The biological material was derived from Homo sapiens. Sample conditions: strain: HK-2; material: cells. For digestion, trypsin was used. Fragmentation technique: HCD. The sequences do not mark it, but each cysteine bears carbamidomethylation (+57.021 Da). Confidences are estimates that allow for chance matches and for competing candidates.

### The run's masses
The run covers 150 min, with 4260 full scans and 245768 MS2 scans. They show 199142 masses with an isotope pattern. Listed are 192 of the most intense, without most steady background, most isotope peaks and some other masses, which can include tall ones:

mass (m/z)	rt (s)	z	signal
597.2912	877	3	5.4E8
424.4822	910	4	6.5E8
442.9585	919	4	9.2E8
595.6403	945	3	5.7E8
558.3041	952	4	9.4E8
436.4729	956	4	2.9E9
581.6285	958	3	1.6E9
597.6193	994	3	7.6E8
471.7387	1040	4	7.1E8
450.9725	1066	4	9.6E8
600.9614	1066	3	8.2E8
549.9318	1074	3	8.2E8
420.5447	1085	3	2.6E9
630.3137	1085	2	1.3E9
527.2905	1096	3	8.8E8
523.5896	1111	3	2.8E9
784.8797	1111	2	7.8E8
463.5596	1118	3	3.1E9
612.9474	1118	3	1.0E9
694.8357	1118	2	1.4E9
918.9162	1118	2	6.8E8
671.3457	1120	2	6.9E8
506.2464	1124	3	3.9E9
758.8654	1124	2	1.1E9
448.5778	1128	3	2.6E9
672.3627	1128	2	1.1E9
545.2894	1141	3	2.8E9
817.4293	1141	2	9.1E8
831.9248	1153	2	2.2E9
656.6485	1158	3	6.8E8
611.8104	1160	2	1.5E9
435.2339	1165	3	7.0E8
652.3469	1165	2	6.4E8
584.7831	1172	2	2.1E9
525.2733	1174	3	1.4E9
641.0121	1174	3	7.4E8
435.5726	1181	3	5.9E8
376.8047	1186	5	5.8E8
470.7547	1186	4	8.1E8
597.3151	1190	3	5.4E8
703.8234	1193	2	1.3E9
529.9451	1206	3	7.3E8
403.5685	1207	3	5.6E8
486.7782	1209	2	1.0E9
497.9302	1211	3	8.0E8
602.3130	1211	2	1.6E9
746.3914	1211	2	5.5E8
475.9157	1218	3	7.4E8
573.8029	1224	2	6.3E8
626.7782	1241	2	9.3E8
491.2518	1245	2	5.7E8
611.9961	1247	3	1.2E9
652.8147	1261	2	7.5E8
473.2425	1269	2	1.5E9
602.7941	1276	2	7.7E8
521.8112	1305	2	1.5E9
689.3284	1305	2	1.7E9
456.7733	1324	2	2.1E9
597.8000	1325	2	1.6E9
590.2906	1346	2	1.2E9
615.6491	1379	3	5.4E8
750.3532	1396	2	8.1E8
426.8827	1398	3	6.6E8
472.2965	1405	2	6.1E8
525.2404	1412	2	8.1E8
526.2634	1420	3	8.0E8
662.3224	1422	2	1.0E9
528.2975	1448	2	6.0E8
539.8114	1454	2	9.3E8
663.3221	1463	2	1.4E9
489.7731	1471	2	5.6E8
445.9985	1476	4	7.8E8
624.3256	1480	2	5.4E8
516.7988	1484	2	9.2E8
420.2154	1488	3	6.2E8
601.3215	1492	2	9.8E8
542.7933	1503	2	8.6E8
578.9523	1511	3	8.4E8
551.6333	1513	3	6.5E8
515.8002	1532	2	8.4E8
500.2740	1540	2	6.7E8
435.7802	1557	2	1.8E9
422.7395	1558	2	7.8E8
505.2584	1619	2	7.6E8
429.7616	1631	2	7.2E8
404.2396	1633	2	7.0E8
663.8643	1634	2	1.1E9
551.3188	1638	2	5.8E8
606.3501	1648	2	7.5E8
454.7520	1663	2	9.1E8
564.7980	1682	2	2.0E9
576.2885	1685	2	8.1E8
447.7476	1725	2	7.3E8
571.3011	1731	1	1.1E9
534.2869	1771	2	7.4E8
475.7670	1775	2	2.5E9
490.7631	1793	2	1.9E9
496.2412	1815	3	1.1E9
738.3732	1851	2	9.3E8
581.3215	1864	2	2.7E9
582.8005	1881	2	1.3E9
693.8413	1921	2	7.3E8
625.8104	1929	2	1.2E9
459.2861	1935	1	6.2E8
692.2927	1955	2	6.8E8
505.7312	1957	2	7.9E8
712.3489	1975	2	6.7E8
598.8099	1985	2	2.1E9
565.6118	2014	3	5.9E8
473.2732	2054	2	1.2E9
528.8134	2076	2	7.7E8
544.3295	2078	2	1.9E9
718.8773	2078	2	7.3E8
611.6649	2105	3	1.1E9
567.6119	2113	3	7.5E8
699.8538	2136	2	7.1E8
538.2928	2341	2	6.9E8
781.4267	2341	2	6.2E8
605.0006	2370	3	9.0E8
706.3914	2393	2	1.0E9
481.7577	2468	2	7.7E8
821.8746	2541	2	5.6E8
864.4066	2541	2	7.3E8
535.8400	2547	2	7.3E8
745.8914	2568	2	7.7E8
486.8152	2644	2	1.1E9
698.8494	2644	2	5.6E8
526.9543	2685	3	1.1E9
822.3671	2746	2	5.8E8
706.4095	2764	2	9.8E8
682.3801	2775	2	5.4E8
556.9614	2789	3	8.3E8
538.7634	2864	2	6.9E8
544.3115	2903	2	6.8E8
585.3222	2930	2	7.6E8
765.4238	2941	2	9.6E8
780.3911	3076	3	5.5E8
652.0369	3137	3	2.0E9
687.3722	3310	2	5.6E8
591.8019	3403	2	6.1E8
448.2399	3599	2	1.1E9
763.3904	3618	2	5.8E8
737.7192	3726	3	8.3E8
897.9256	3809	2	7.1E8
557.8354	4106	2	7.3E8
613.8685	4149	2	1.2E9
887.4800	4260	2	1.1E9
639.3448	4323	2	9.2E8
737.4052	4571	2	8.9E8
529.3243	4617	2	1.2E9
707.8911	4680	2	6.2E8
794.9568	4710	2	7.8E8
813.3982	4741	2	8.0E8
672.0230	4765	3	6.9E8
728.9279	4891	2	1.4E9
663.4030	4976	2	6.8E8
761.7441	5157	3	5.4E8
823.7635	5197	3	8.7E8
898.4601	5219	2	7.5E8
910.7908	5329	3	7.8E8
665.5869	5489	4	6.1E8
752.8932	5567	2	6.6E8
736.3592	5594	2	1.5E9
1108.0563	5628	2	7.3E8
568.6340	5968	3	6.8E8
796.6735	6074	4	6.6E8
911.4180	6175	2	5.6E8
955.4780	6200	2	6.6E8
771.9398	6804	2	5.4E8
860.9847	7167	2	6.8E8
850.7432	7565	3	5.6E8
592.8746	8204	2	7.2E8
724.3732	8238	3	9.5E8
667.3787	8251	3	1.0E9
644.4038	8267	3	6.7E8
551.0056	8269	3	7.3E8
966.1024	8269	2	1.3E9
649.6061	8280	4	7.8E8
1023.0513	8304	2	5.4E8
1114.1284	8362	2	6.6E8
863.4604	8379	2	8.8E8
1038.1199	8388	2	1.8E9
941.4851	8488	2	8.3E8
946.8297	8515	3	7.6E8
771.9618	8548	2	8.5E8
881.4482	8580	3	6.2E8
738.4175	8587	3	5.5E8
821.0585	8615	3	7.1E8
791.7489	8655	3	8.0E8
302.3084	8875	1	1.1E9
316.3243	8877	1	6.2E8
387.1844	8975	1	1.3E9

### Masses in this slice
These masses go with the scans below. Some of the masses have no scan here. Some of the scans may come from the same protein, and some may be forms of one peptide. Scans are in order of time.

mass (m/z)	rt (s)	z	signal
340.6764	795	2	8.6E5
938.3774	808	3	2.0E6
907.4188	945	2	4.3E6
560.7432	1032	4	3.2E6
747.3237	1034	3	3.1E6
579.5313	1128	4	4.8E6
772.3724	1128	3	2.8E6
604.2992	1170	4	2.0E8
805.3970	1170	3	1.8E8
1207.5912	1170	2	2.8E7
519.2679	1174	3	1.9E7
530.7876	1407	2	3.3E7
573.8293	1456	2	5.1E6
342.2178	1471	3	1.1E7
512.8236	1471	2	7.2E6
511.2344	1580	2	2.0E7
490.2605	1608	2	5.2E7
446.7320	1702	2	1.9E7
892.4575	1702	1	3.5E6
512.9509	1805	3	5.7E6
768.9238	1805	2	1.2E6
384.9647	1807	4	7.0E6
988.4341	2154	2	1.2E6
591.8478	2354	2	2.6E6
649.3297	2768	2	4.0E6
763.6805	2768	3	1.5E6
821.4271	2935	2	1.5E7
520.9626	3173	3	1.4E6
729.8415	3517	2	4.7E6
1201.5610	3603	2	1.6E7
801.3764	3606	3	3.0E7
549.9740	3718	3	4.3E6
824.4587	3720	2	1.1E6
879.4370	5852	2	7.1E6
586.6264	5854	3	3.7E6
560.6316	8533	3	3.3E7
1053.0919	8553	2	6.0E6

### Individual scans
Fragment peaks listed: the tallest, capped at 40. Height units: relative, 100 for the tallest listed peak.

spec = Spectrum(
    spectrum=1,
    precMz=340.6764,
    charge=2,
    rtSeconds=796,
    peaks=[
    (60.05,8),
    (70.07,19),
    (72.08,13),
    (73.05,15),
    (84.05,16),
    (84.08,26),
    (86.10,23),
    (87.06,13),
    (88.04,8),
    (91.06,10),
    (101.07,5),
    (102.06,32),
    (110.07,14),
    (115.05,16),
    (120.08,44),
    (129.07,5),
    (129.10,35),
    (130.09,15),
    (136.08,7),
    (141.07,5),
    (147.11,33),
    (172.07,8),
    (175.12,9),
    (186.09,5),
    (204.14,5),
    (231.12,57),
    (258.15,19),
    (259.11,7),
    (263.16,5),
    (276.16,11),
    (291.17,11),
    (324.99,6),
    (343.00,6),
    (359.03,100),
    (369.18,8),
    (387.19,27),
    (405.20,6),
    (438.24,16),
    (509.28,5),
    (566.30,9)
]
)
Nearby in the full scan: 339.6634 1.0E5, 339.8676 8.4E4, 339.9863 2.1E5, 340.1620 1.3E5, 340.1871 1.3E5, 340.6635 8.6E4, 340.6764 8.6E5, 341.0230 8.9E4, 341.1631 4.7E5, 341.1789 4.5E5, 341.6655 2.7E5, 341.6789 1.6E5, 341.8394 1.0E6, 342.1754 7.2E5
Top candidate: GGGAFSGK
How sure: firm, 99%
Assignments: imm(F) 120.08; y1-H2O 129.10; y1 147.11; imm(K-NH3) 84.08; b2 115.05; y4 438.24; y1-NH3 130.09; a2 87.06; y3 291.17; y6 566.30; imm(S) 60.05; b3 172.07; y2 204.14; y5 509.28; int(GGA) 186.09

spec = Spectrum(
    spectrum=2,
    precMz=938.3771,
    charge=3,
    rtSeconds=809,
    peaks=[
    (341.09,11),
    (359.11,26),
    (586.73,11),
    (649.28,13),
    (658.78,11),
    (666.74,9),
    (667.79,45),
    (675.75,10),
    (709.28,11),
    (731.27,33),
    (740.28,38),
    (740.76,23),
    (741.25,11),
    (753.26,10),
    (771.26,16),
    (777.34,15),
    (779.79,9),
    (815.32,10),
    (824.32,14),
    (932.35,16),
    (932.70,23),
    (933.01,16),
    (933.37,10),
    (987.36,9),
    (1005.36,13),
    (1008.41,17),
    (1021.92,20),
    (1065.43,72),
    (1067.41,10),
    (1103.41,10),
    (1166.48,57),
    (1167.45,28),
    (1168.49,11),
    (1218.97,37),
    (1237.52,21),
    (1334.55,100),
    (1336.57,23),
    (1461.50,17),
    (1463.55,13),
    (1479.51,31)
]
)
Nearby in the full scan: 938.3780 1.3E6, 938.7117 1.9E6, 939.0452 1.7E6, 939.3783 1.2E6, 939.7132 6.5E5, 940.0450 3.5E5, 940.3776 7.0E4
Top candidate: ESCPCHPHGQCEPATGACQCQADR
How sure: good, 90%
Assignments: y12 1334.55; y9 1065.43; y10 1166.48; y12++ 667.79; b12++ 740.28; y21++ 1218.97; b12-H2O++ 731.27; b12 1479.51; b3-H2O 359.11; parent-NH3+++ 932.70; y11 1237.52; y18++ 1021.92; y8 1008.41; b12-H2O 1461.50; b6 771.26; parent-H2O+++ 932.35; y6 777.34; b14++ 824.32; y5 649.28; b8 1005.36; y12-H2O++ 658.78; b10-H2O++ 586.73; int(PHGQCE) 709.28; b6-H2O 753.26; b14-H2O++ 815.32; b11++ 675.75; b13-H2O++ 779.79; b11-H2O++ 666.74; b8-H2O 987.36

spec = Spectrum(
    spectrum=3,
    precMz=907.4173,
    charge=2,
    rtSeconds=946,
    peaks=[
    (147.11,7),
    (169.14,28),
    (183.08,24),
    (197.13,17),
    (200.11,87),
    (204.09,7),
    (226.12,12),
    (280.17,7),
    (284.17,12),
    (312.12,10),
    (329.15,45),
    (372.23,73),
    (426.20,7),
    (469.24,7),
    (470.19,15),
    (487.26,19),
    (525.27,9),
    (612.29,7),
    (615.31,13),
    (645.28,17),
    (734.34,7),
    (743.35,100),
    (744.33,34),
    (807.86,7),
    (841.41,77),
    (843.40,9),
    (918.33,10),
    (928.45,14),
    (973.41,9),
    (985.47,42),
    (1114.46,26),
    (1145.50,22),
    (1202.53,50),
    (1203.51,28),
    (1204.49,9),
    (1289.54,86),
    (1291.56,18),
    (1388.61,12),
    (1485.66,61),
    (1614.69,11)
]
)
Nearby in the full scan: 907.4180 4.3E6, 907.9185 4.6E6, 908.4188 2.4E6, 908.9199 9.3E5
Top candidate: AQEPVSGCGSPEQDPQK
How sure: firm, 99%
Assignments: y14++ 743.35; b2 200.11; y12 1289.54; y7 841.41; y3 372.23; y14 1485.66; y11 1202.53; b3 329.15; y9 985.47; int(PV-CO) 169.14; b2-NH3 183.08; y10 1145.50; y4 487.26; y12++ 645.28; int(PV) 197.13; int(PEQD) 470.19; y8 928.45; y5 615.31; int(PQ) 226.12; y13 1388.61; y15 1614.69; b3-NH3 312.12; b10 973.41; b5 525.27; y15++ 807.86; y14-H2O++ 734.34; b4 426.20; y4-H2O 469.24; y1 147.11

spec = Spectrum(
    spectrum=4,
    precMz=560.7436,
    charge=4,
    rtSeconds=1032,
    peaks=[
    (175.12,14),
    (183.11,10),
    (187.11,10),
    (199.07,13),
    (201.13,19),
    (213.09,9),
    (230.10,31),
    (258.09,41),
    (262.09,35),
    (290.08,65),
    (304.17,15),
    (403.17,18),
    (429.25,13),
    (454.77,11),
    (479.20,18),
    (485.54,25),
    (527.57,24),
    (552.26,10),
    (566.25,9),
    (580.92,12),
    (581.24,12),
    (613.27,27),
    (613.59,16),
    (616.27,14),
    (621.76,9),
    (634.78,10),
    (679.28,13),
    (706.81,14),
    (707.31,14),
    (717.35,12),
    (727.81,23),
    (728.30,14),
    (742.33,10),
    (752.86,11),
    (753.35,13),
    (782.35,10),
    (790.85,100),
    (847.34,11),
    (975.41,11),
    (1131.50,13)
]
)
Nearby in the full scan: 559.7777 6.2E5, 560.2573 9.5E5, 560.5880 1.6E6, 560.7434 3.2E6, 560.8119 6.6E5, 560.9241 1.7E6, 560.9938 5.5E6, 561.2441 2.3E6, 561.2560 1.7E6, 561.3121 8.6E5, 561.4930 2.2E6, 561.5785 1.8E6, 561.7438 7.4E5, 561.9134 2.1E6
Top candidate: CELPCPAGSHGVQCAHSCGR
How sure: firm, 99%
Assignments: y15++ 790.85; b2 290.08; int(PC) 258.09; a2 262.09; int(PC-CO) 230.10; y17+++ 613.27; y15+++ 527.57; y4 479.20; b3 403.17; y1 175.12; y13++ M+1 707.31; y5 616.27; y13++ 706.81; y10 1131.50; y16+++ 580.92; y8 975.41; y7 847.34; y11++ 634.78; y15-NH3++ 782.35; y14++ 742.33; y10++ 566.25

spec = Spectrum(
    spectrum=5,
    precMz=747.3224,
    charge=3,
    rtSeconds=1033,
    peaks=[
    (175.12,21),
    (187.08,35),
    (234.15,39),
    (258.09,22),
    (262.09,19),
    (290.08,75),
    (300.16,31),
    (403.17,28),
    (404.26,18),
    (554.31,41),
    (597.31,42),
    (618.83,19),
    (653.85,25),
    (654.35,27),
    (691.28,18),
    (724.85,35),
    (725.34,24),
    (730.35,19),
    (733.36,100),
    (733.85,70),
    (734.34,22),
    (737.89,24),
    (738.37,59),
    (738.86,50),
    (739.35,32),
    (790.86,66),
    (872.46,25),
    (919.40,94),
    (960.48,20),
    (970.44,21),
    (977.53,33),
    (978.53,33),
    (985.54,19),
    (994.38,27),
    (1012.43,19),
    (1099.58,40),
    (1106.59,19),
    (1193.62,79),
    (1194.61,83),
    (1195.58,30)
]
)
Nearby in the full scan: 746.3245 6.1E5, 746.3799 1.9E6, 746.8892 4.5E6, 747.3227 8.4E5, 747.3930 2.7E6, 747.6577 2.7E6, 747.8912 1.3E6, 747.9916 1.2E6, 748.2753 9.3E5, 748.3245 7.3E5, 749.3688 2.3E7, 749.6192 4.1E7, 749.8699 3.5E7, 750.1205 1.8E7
The same neutral mass as scan 4, at another charge and at about the same time. Shared peaks include scan 4's b2, b3, y1 and y15++.
Top candidate: CELPCPAGSHGVQCAHSCGR
How sure: tentative, 60%
Assignments: y17++ 919.40; b2 290.08; y15++ 790.86; b3 403.17; y1 175.12; a2 262.09

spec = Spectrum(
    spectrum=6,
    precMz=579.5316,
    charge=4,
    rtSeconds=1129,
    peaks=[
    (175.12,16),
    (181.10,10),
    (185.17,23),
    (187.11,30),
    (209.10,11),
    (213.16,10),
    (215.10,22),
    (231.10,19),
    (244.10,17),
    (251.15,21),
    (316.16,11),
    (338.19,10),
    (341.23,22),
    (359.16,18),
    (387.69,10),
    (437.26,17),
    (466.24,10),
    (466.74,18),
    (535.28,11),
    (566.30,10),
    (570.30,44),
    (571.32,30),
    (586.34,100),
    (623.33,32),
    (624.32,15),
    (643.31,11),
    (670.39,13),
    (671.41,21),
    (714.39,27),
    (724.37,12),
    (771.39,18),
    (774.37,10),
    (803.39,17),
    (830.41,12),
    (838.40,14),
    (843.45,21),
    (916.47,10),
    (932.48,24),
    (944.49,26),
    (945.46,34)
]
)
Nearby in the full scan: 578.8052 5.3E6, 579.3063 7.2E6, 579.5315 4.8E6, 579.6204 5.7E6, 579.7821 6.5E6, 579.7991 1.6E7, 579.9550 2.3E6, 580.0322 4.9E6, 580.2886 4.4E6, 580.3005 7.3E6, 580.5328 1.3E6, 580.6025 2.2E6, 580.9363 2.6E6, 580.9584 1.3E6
Top candidate: LHEAEGHIVTCETNTGEVYR
How sure: good, 90%
Assignments: y5 623.33; b2 251.15; y13++ 771.39; y3 437.26; y1 175.12; b11++ 624.32; b15-NH3++ 838.40; y6 724.37; b10-H2O++ 535.28; y2 338.19; b7 774.37; y4 566.30; b7++ 387.69

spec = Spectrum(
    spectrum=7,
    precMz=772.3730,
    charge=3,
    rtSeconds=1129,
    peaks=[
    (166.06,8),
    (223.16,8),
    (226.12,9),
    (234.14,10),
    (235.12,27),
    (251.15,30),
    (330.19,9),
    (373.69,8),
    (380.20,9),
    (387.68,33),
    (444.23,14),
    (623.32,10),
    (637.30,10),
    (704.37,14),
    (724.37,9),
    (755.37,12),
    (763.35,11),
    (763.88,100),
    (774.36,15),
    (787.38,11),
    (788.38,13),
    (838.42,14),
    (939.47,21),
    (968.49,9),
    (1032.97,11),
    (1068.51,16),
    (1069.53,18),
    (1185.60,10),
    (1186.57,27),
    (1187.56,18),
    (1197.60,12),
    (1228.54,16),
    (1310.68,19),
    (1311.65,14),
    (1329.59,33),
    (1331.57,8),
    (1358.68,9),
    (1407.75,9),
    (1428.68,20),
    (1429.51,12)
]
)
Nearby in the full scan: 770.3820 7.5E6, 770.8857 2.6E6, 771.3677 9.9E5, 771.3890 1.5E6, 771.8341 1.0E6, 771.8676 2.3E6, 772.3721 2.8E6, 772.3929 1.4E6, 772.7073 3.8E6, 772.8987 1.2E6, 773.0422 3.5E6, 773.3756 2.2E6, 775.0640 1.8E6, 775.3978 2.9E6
The same neutral mass as scan 6, in a different charge state and at about the same time. Shared peaks include scan 6's b2, b7, b7++, y5 and y6.
Top candidate: LHEAEGHIVTCETNTGEVYR
How sure: firm, 99%
Assignments: b7++ 387.68; y11 1329.59; b2 251.15; y8 939.47; y10 1228.54; y9 1068.51; b7 774.36; b8++ 444.23; y7 838.42; b6 637.30; y5 623.32; y6 724.37; b4++ 226.12; b3 380.20; a2 223.16

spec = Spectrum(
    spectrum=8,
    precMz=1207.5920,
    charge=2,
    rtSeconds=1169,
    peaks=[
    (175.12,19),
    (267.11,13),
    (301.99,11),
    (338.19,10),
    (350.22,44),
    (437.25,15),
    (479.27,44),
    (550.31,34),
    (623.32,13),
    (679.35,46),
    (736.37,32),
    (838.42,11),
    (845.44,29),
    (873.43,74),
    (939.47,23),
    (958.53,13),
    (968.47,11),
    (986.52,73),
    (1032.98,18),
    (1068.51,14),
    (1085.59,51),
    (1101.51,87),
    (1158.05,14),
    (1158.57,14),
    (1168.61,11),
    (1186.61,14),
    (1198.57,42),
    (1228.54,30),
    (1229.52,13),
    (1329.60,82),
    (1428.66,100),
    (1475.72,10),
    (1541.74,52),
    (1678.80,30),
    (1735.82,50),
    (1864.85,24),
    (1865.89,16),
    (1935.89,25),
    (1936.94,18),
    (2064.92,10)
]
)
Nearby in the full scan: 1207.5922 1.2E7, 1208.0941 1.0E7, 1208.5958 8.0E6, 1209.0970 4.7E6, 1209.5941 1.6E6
Against scan 6, this peptide measures about 99.07 Da heavier. Recurring here: that scan's y1, y2, y3 and y5. Shifted by that mass: that scan's b2 to 350.22 (b3 here), b7 to 873.43 (b8 here).
Top candidate: VLHEAEGHIVTCETNTGEVYR
How sure: firm, 99%
Assignments: y12 1428.66; y19++ 1101.51; y11 1329.60; b8 873.43; b9 986.52; y13 1541.74; b10 1085.59; y15 1735.82; b6 679.35; b4 479.27; b3 350.22; parent-H2O++ 1198.57; b5 550.31; b7 736.37; y10 1228.54; y14 1678.80; a8 845.44; y17 1935.89; y16 1864.85; y8 939.47; y1 175.12; y18++ 1032.98; y3 437.25; y20++ 1158.05; y9 1068.51; int(HE) 267.11; a9 958.53; y5 623.32; y7 838.42; y17++ 968.47; y2 338.19; b13 1475.72

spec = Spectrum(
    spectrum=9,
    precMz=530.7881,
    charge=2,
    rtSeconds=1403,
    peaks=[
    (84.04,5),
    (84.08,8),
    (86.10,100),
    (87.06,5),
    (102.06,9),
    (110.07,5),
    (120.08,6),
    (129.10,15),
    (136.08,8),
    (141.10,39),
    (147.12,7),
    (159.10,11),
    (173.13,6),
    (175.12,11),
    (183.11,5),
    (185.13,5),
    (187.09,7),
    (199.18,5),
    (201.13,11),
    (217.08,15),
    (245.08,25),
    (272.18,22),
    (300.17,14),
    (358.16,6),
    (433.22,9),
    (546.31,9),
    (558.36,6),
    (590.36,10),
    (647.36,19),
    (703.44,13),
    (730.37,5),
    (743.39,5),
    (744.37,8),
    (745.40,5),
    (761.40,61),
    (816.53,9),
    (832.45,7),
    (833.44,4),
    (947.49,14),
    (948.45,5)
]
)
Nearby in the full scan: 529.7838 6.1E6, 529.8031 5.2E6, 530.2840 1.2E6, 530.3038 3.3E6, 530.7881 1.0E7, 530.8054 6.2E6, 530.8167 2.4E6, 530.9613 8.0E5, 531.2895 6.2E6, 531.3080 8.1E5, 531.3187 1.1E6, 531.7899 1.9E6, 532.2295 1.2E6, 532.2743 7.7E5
Top candidate: IWNTLNSGR
How sure: firm, 99%
Assignments: imm(L/I) 86.10; y7 761.40; a2 272.18; y6 647.36; y8 947.49; b2 300.17; imm(W) 159.10; y1 175.12; y4 433.22; y5 546.31; y7-NH3 744.37; imm(N) 87.06; y7-H2O 743.39

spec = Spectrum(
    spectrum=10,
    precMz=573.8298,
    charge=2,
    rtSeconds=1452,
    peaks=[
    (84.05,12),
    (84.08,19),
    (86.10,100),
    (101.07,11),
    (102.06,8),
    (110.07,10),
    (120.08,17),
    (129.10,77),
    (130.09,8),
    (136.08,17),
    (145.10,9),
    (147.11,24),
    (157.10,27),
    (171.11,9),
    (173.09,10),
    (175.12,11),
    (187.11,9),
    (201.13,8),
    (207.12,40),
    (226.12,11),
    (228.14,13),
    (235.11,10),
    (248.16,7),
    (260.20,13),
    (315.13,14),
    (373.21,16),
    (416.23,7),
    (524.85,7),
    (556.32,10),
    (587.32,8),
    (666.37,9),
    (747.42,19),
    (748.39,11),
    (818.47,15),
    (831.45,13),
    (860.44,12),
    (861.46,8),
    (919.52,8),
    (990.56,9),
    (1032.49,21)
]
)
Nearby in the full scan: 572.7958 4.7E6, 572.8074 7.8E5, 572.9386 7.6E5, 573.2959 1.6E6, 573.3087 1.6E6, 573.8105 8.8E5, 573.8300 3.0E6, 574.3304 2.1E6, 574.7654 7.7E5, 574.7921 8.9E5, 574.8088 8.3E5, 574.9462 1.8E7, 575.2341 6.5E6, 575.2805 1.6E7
Top candidate: GVATAADTLVTK
How sure: firm, 99%
Assignments: imm(L/I) 86.10; a2 129.10; b2 157.10; y1 147.11; imm(K-NH3) 84.08; y8 818.47; b3 228.14; int(AT) 173.09; int(VA) 171.11; int(AT-CO) 145.10; y10 990.56; y1-NH3 130.09; int(VT) 201.13; y9 919.52; y2 248.16

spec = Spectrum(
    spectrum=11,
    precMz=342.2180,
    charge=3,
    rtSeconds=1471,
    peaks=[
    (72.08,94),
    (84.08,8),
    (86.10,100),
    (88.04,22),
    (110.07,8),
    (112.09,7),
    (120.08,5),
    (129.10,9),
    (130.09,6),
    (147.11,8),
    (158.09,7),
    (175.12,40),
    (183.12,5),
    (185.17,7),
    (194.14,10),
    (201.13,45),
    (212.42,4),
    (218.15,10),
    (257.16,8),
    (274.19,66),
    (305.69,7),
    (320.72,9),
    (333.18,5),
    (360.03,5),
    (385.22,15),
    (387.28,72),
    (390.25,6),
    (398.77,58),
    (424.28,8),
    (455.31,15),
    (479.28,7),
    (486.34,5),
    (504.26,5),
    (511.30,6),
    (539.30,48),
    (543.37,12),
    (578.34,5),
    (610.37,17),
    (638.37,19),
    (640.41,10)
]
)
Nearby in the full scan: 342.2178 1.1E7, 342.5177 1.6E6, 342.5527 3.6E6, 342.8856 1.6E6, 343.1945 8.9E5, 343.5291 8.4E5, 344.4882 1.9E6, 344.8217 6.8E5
Top candidate: DLRPGVIVR
How sure: firm, 99%
Assignments: imm(L/I) 86.10; imm(V) 72.08; y3 387.28; y2 274.19; y7++ 398.77; b5 539.30; a2 201.13; y1 175.12; a1 88.04; b6 638.37; b3 385.22; y8++ 455.31; y5 543.37; y3++ 194.14; y6++ 320.72; y2-NH3 257.16; imm(R-NH3) 112.09; y1-NH3 158.09; a5 511.30; y7-NH3++ 390.25; y4 486.34

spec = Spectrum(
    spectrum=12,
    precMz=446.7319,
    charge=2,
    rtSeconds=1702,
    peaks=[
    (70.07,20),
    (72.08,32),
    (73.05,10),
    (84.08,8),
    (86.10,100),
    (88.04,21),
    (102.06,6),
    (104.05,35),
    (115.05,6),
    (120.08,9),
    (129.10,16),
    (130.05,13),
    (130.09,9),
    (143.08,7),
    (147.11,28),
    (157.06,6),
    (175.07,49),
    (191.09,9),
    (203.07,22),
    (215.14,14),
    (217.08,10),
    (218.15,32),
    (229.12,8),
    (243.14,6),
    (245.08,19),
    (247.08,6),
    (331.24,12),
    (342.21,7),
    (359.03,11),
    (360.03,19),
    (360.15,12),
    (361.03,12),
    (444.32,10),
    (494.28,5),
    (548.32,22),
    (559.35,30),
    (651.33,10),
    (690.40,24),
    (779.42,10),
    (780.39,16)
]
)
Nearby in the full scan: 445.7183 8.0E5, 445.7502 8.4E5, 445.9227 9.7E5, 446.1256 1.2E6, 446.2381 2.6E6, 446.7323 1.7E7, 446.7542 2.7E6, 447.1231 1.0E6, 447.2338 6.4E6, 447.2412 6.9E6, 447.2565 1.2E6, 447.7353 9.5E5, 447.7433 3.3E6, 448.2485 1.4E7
Top candidate: DSMDLIAK
How sure: firm, 99%
Assignments: imm(L/I) 86.10; a2 175.07; imm(M) 104.05; y2 218.15; y5 559.35; y1 147.11; y6 690.40; b2 203.07; a1 88.04; y1-H2O 129.10; y3 331.24; y4 444.32; y1-NH3 130.09; imm(K-NH3) 84.08; int(DLI) 342.21

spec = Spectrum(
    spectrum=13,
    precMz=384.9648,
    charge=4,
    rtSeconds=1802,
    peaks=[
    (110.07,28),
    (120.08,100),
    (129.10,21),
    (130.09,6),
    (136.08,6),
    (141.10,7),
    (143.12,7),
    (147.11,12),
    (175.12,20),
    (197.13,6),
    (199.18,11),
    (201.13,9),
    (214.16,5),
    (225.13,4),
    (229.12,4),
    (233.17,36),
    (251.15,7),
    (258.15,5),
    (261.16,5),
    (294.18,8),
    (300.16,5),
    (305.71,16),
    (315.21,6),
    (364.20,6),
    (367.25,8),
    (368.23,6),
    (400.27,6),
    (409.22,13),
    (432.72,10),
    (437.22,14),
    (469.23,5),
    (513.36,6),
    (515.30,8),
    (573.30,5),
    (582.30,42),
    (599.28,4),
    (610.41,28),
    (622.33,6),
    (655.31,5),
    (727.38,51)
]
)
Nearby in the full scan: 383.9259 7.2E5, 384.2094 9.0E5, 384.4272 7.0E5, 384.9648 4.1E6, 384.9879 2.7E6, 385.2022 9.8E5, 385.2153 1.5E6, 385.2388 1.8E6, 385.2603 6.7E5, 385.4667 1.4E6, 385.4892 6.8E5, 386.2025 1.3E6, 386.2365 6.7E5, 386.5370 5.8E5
Top candidate: FIIGELHPDDRPK
How sure: firm, 99%
Assignments: imm(F) 120.08; y6 727.38; y10++ 582.30; a2 233.17; imm(H) 110.07; y1-H2O 129.10; int(GELH) 437.22; y1 147.11; y7++ 432.72; y4 515.30; int(LH) 251.15; y3 400.27; y6++ 364.20; y1-NH3 130.09; y10-H2O++ 573.30; b2 261.16; y4++ 258.15

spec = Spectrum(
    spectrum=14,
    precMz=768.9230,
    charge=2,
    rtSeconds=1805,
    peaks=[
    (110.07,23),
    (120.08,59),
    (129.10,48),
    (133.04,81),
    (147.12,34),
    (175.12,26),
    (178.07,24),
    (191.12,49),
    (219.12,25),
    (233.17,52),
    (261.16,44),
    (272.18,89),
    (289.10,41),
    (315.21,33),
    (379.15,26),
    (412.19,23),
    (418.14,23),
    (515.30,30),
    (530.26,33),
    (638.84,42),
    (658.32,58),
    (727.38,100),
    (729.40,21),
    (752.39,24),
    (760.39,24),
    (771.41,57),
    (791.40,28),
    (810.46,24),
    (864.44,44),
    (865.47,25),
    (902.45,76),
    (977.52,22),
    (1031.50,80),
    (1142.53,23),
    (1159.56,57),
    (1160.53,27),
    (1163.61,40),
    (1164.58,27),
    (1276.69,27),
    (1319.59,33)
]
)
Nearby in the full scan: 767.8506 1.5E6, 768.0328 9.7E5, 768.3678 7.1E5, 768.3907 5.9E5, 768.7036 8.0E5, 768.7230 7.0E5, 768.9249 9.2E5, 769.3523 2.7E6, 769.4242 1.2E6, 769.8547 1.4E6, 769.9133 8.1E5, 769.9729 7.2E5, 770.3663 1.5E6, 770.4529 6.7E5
Same neutral mass as scan 13, at another charge and at about the same time. Shared peaks include scan 13's b2, y1, y4 and y6.
Top candidate: FIIGELHPDDRPK
How sure: firm, 99%
Assignments: y6 727.38; imm(F) 120.08; a2 233.17; y1-H2O 129.10; b2 261.16; y7 864.44; y11++ 638.84; y1 147.12; y4 515.30; y11 1276.69; b7 810.46; imm(H) 110.07

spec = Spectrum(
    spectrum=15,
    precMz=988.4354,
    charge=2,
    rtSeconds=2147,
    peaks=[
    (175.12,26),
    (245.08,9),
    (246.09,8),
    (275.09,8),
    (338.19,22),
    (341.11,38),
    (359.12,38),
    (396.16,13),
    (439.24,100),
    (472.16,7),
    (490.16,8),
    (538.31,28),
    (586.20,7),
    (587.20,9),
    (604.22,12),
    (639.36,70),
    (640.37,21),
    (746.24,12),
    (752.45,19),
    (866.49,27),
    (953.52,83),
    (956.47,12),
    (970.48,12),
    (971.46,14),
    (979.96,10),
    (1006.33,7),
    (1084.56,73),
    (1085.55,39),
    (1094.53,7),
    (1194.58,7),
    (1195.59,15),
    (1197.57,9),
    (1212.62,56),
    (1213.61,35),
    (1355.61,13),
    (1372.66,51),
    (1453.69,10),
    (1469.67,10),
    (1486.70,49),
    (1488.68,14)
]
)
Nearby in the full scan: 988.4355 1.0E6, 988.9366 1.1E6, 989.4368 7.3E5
Top candidate: EDNMNCQMSNITVTYR
How sure: firm, 99%
Assignments: y3 439.24; y8 953.52; y9 1084.56; y5 639.36; y10 1212.62; y11 1372.66; y12 1486.70; b3-H2O 341.11; b3 359.12; y4 538.31; y7 866.49; y1 175.12; y2 338.19; y6 752.45; y10-NH3 1195.59; b5 604.22; b6-H2O 746.24; y12-NH3 1469.67; b2 245.08; b4 490.16; int(NM) 246.09; int(NC) 275.09; b5-H2O 586.20; b4-H2O 472.16

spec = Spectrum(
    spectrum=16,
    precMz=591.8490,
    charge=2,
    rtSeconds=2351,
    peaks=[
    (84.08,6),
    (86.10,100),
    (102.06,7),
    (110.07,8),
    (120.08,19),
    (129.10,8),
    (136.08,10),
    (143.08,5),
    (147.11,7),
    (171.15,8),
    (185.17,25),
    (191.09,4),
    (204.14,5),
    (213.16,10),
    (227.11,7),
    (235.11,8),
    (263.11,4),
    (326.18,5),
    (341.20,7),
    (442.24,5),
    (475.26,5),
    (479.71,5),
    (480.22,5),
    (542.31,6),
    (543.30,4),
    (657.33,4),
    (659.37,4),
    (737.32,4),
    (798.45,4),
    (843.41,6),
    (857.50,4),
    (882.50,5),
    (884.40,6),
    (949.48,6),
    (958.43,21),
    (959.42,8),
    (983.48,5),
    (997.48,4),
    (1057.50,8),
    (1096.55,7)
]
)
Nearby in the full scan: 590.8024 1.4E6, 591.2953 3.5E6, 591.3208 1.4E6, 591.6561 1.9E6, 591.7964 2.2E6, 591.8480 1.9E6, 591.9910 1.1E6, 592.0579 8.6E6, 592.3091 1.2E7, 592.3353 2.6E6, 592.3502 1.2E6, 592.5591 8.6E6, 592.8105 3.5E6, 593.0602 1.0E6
Top candidate: VPEVVALGAAEK
How sure: good, 90%
Assignments: imm(L/I) 86.10; y1-H2O 129.10; y1 147.11; imm(E) 102.06; imm(K-NH3) 84.08; y11++ 542.31; b3 326.18; y5 475.26; y7 659.37; y9 857.50

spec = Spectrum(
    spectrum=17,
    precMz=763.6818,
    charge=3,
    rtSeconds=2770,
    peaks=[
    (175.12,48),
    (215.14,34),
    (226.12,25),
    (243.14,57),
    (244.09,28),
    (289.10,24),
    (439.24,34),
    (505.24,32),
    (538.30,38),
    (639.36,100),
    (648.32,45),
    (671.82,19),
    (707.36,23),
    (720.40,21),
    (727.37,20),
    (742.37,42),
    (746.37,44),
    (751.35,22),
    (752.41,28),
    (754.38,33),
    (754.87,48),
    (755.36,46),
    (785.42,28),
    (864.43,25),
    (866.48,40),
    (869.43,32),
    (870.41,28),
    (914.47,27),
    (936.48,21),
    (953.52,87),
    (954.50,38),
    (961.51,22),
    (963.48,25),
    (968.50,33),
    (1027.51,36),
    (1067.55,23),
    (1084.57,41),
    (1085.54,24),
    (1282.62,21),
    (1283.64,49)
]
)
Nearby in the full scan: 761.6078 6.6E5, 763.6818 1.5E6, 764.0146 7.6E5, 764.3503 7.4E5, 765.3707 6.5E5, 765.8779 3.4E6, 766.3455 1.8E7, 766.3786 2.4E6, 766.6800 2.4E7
Compared with scan 15, the neutral mass is about 313.17 Da heavier. Shared peaks include scan 15's y1, y3, y4, y5, y7, y8 and y9.
Top candidate: IEAEDNMNCQMSNITVTYR
How sure: good, 90%
Assignments: y5 639.36; y8 953.52; b2 243.14; y1 175.12; y9 1084.57; y7 866.48; y4 538.30; y3 439.24; a2 215.14; y9-NH3 1067.55; y8-NH3 936.48

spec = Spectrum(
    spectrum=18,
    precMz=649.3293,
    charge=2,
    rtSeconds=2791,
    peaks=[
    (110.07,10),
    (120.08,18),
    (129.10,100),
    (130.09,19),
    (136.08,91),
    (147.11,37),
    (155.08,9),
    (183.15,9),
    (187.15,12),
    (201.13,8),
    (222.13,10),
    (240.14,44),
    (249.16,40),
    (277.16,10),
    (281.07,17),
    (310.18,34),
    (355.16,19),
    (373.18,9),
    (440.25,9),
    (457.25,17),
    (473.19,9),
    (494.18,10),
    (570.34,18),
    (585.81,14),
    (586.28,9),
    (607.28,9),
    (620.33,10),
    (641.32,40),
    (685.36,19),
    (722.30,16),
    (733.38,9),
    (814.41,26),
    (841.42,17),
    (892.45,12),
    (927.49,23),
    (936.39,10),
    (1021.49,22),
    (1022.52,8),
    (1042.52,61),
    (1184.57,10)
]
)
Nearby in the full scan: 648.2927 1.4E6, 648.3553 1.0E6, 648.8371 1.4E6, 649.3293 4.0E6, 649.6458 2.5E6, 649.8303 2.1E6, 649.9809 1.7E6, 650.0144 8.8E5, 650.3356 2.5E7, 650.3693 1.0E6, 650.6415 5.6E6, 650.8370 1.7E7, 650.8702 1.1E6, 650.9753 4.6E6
Top candidate: IYEDSMDLIAK
How sure: fair, 80%
Assignments: y1-H2O 129.10; imm(Y) 136.08; a2 249.16; y1 147.11; y9 1021.49; y1-NH3 130.09; y8 892.45; y10 1184.57; b2 277.16; y2-NH3 201.13

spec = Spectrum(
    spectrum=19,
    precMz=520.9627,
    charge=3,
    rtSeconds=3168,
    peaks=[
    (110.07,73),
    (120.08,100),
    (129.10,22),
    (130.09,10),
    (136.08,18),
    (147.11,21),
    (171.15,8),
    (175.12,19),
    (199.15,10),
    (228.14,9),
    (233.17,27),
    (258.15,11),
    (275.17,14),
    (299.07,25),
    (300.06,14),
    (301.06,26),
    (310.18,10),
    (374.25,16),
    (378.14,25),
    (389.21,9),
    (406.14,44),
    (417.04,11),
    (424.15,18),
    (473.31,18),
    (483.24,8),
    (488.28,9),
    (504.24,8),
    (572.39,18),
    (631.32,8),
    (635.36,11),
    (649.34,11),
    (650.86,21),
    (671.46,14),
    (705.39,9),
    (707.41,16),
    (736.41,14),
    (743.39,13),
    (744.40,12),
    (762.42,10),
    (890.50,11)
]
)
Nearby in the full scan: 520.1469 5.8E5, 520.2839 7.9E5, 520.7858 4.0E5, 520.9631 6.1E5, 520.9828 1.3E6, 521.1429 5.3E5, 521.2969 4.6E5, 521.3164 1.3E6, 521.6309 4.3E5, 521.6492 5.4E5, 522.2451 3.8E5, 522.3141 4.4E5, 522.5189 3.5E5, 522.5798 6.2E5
Top candidate: FLNRPDLPNLAYK
How sure: good, 90%
Assignments: imm(F) 120.08; a2 233.17; y1-H2O 129.10; y11++ 650.86; y1 147.11; imm(Y) 136.08; y12++ 707.41; b6 743.39; y2 310.18; y1-NH3 130.09

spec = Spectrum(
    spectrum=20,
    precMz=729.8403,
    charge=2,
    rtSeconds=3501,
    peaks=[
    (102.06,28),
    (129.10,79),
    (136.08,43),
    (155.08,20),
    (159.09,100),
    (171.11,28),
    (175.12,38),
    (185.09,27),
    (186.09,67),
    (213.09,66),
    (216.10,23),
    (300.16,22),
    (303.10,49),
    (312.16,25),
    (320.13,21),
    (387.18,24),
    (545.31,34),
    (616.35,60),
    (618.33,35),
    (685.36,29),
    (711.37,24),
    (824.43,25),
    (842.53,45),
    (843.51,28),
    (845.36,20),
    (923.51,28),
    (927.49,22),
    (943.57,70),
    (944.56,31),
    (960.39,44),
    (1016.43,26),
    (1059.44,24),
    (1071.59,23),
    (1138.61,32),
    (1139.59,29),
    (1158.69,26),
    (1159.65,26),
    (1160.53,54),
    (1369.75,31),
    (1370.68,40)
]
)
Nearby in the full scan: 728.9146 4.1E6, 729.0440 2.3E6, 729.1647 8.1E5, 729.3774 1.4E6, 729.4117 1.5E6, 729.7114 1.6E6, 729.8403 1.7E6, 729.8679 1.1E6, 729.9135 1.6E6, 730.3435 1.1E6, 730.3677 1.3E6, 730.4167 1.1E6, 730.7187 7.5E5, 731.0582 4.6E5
Top candidate: GQITVDMMYGGMR
How sure: good, 85%
Assignments: b2 186.09; y8 960.39; imm(Y) 136.08; y1 175.12; y7 845.36

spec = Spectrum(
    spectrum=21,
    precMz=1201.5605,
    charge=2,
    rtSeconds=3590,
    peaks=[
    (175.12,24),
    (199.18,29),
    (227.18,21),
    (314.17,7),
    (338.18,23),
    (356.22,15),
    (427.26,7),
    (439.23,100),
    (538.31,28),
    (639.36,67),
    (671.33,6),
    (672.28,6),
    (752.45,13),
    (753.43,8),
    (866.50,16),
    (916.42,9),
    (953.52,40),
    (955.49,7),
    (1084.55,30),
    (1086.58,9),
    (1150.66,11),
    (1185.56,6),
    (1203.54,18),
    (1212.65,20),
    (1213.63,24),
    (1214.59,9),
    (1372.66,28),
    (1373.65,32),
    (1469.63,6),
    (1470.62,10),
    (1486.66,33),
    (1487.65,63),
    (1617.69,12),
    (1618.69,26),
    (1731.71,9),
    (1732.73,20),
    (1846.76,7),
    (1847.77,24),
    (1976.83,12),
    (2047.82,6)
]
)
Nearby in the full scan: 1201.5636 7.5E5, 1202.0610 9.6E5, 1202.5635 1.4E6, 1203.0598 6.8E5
Compared with scan 17, this peptide measures about 113.08 Da heavier. The peaks in common include that scan's y1, y3, y4, y5, y7, y8 and y9. Shifted by that mass: that scan's b2 to 356.22 (b3 here).
Top candidate: LIEAEDNMNCQMSNITVTYR
How sure: firm, 99%
Assignments: y3 439.23; y5 639.36; y8 953.52; y9 1084.55; a2 199.18; y4 538.31; y11 1372.66; y1 175.12; b16-NH3 1847.77; y2 338.18; b2 227.18; y7 866.50; b3 356.22; y6 752.45; b8 916.42; b4 427.26; int(IEA) 314.17; b6 671.33

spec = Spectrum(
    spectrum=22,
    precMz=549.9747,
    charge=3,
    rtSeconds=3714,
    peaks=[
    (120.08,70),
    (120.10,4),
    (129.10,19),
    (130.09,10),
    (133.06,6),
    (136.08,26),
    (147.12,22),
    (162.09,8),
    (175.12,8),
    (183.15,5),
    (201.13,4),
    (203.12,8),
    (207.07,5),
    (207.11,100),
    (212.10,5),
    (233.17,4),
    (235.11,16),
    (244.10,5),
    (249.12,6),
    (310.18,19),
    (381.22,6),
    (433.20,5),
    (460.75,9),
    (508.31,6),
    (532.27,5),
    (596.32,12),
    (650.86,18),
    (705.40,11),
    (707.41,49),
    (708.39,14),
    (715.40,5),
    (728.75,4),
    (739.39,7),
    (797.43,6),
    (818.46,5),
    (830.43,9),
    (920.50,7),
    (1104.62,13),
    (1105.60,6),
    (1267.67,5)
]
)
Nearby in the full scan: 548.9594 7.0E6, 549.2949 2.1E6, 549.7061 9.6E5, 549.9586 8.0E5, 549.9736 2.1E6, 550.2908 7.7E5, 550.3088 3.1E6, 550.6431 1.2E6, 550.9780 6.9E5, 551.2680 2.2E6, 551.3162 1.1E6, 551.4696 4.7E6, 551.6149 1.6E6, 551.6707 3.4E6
Relative to scan 19, this peptide measures about 87.04 Da heavier. Recurring here: scan 19's y1, y2, y11++ and y12++. Shifted by that mass: that scan's b6 to 830.43 (b7 here).
Top candidate: SFLNRPDLPNLAYK
How sure: firm, 99%
Assignments: a2 207.11; imm(F) 120.08; y12++ 707.41; imm(Y) 136.08; y1 147.12; y1-H2O 129.10; y2 310.18; y11++ 650.86; b2 235.11; y6 705.40; y1-NH3 130.09; b7 830.43; y3 381.22; b6 715.40; int(PN) 212.10; b11 1267.67

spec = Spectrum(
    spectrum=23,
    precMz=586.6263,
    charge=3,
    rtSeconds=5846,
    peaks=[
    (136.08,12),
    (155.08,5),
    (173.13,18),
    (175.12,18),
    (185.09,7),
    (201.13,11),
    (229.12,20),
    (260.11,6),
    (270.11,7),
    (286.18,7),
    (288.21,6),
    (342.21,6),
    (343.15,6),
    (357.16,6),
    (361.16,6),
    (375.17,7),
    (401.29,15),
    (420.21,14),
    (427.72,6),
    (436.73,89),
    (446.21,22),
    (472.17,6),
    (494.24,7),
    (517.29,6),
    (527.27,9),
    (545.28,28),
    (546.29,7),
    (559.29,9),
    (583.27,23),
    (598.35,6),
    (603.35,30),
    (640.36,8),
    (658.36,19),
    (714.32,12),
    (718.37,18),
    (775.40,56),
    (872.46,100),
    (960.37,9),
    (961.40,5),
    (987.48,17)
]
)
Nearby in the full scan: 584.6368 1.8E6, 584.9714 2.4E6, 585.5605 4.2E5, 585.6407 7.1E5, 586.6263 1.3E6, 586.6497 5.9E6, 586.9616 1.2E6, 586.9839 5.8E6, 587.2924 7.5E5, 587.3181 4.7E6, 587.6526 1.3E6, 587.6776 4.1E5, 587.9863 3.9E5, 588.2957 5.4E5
Top candidate: TVVGQITVDMMYGGMR
How sure: good, 90%
Assignments: y5 583.27; a2 173.13; y1 175.12; y4 420.21; imm(Y) 136.08; b2 201.13

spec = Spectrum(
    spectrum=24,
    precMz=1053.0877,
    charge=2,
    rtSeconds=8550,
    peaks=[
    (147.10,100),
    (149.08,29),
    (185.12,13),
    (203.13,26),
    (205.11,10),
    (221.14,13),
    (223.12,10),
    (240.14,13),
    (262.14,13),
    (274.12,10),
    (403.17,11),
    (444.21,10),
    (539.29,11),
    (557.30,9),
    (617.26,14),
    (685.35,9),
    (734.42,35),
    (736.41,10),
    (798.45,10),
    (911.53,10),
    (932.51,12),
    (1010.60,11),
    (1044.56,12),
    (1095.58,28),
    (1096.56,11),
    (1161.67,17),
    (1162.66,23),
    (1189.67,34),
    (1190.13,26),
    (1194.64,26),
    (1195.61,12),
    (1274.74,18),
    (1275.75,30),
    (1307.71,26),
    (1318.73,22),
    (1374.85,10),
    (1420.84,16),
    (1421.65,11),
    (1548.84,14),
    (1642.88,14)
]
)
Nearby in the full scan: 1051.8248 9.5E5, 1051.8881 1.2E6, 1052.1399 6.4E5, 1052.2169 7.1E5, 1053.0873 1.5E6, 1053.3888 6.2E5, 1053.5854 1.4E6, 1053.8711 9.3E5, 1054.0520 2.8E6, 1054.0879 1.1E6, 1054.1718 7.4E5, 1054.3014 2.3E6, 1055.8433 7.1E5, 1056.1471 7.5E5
Top candidate: EKADIQLLVYTIDDLIDK
How sure: good, 90%
Assignments: y9 1095.58; y10 1194.64; y11 1307.71; y13 1548.84; b2-H2O 240.14; y2 262.14; y8 932.51; parent-NH3++ 1044.56; b9 1010.60; b5-H2O 539.29; b8 911.53; b4 444.21; b7 798.45; b6 685.35; b5 557.30
Probably mixed in: ICEVDLVISLNIPFETLK, charge 2, m/z 1052.09; its peaks: b2 274.12; b3 403.17; b5 617.26; y6 734.42; y10 1161.67; y11 1274.74

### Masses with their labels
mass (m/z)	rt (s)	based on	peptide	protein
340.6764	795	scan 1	GGGAFSGK	MAT2A (or a close relative)
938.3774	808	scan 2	ESCPCHPHGQCEPATGACQCQADR	SCARF1
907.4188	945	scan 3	AQEPVSGCGSPEQDPQK	SCARF1
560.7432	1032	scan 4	CELPCPAGSHGVQCAHSCGR	SCARF1
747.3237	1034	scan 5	CELPCPAGSHGVQCAHSCGR (uncertain)	SCARF1, if the peptide is right
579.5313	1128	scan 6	LHEAEGHIVTCETNTGEVYR	SNRPD3
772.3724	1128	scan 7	LHEAEGHIVTCETNTGEVYR	SNRPD3
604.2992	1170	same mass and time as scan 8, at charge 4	VLHEAEGHIVTCETNTGEVYR	SNRPD3
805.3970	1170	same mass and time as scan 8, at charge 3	VLHEAEGHIVTCETNTGEVYR	SNRPD3
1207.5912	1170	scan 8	VLHEAEGHIVTCETNTGEVYR	SNRPD3
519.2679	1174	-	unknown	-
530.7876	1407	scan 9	IWNTLNSGR	CS
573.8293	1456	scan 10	GVATAADTLVTK	ABHD10
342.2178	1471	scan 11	DLRPGVIVR	MAT2A (or a close relative)
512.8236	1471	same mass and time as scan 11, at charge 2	DLRPGVIVR	MAT2A (or a close relative)
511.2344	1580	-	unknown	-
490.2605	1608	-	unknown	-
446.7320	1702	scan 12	DSMDLIAK	CS
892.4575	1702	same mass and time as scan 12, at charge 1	DSMDLIAK	CS
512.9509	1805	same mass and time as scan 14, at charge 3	FIIGELHPDDRPK	CYB5A
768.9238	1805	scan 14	FIIGELHPDDRPK	CYB5A
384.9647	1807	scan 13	FIIGELHPDDRPK	CYB5A
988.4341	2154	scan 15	EDNMNCQMSNITVTYR	SNRPD3
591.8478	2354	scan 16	VPEVVALGAAEK	TNIP1
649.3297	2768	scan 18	IYEDSMDLIAK (uncertain)	CS, if the peptide is right
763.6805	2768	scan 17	IEAEDNMNCQMSNITVTYR	SNRPD3
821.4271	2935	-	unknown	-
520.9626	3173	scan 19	FLNRPDLPNLAYK	ABHD10
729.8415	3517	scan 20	GQITVDMMYGGMR	CS
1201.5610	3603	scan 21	LIEAEDNMNCQMSNITVTYR	SNRPD3
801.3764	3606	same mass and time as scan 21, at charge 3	LIEAEDNMNCQMSNITVTYR	SNRPD3
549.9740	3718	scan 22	SFLNRPDLPNLAYK	ABHD10
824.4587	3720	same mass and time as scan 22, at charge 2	SFLNRPDLPNLAYK	ABHD10
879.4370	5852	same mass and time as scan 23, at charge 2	TVVGQITVDMMYGGMR	CS
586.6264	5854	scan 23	TVVGQITVDMMYGGMR	CS
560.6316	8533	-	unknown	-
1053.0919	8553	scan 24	EKADIQLLVYTIDDLIDK	ABHD10

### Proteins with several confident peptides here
- Scans 1 and 11: 2 peptides of S-adenosylmethionine synthase isoform type-2 (MAT2A, P31153). These scans cover residues 278-285 and 354-362 of its 395 residues. Each could also come from a close relative.
- Scans 2, 3 and 4: 3 peptides of Scavenger receptor class F member 1 (SCARF1, Q14162). These scans cover residues 101-124, 248-267 and 790-806 of its 830 residues. Scan 5 may belong here too.
- Scans 6, 7, 8, 15, 17 and 21: 5 peptides of Small nuclear ribonucleoprotein Sm D3 (SNRPD3, P62318). These scans cover residues 9-29 and 32-51 of its 126 residues.
- Scans 9, 12, 20 and 23: 4 peptides of Citrate synthase, mitochondrial (CS, O75390). These scans cover residues 58-73, 201-208 and 332-340 of its 466 residues. Scan 18 may belong here too.
- Scans 10, 19, 22 and 24: 4 peptides of Palmitoyl-protein thioesterase ABHD10, mitochondrial (ABHD10, Q9NUJ1). These scans cover residues 56-69, 174-185 and 283-300 of its 306 residues.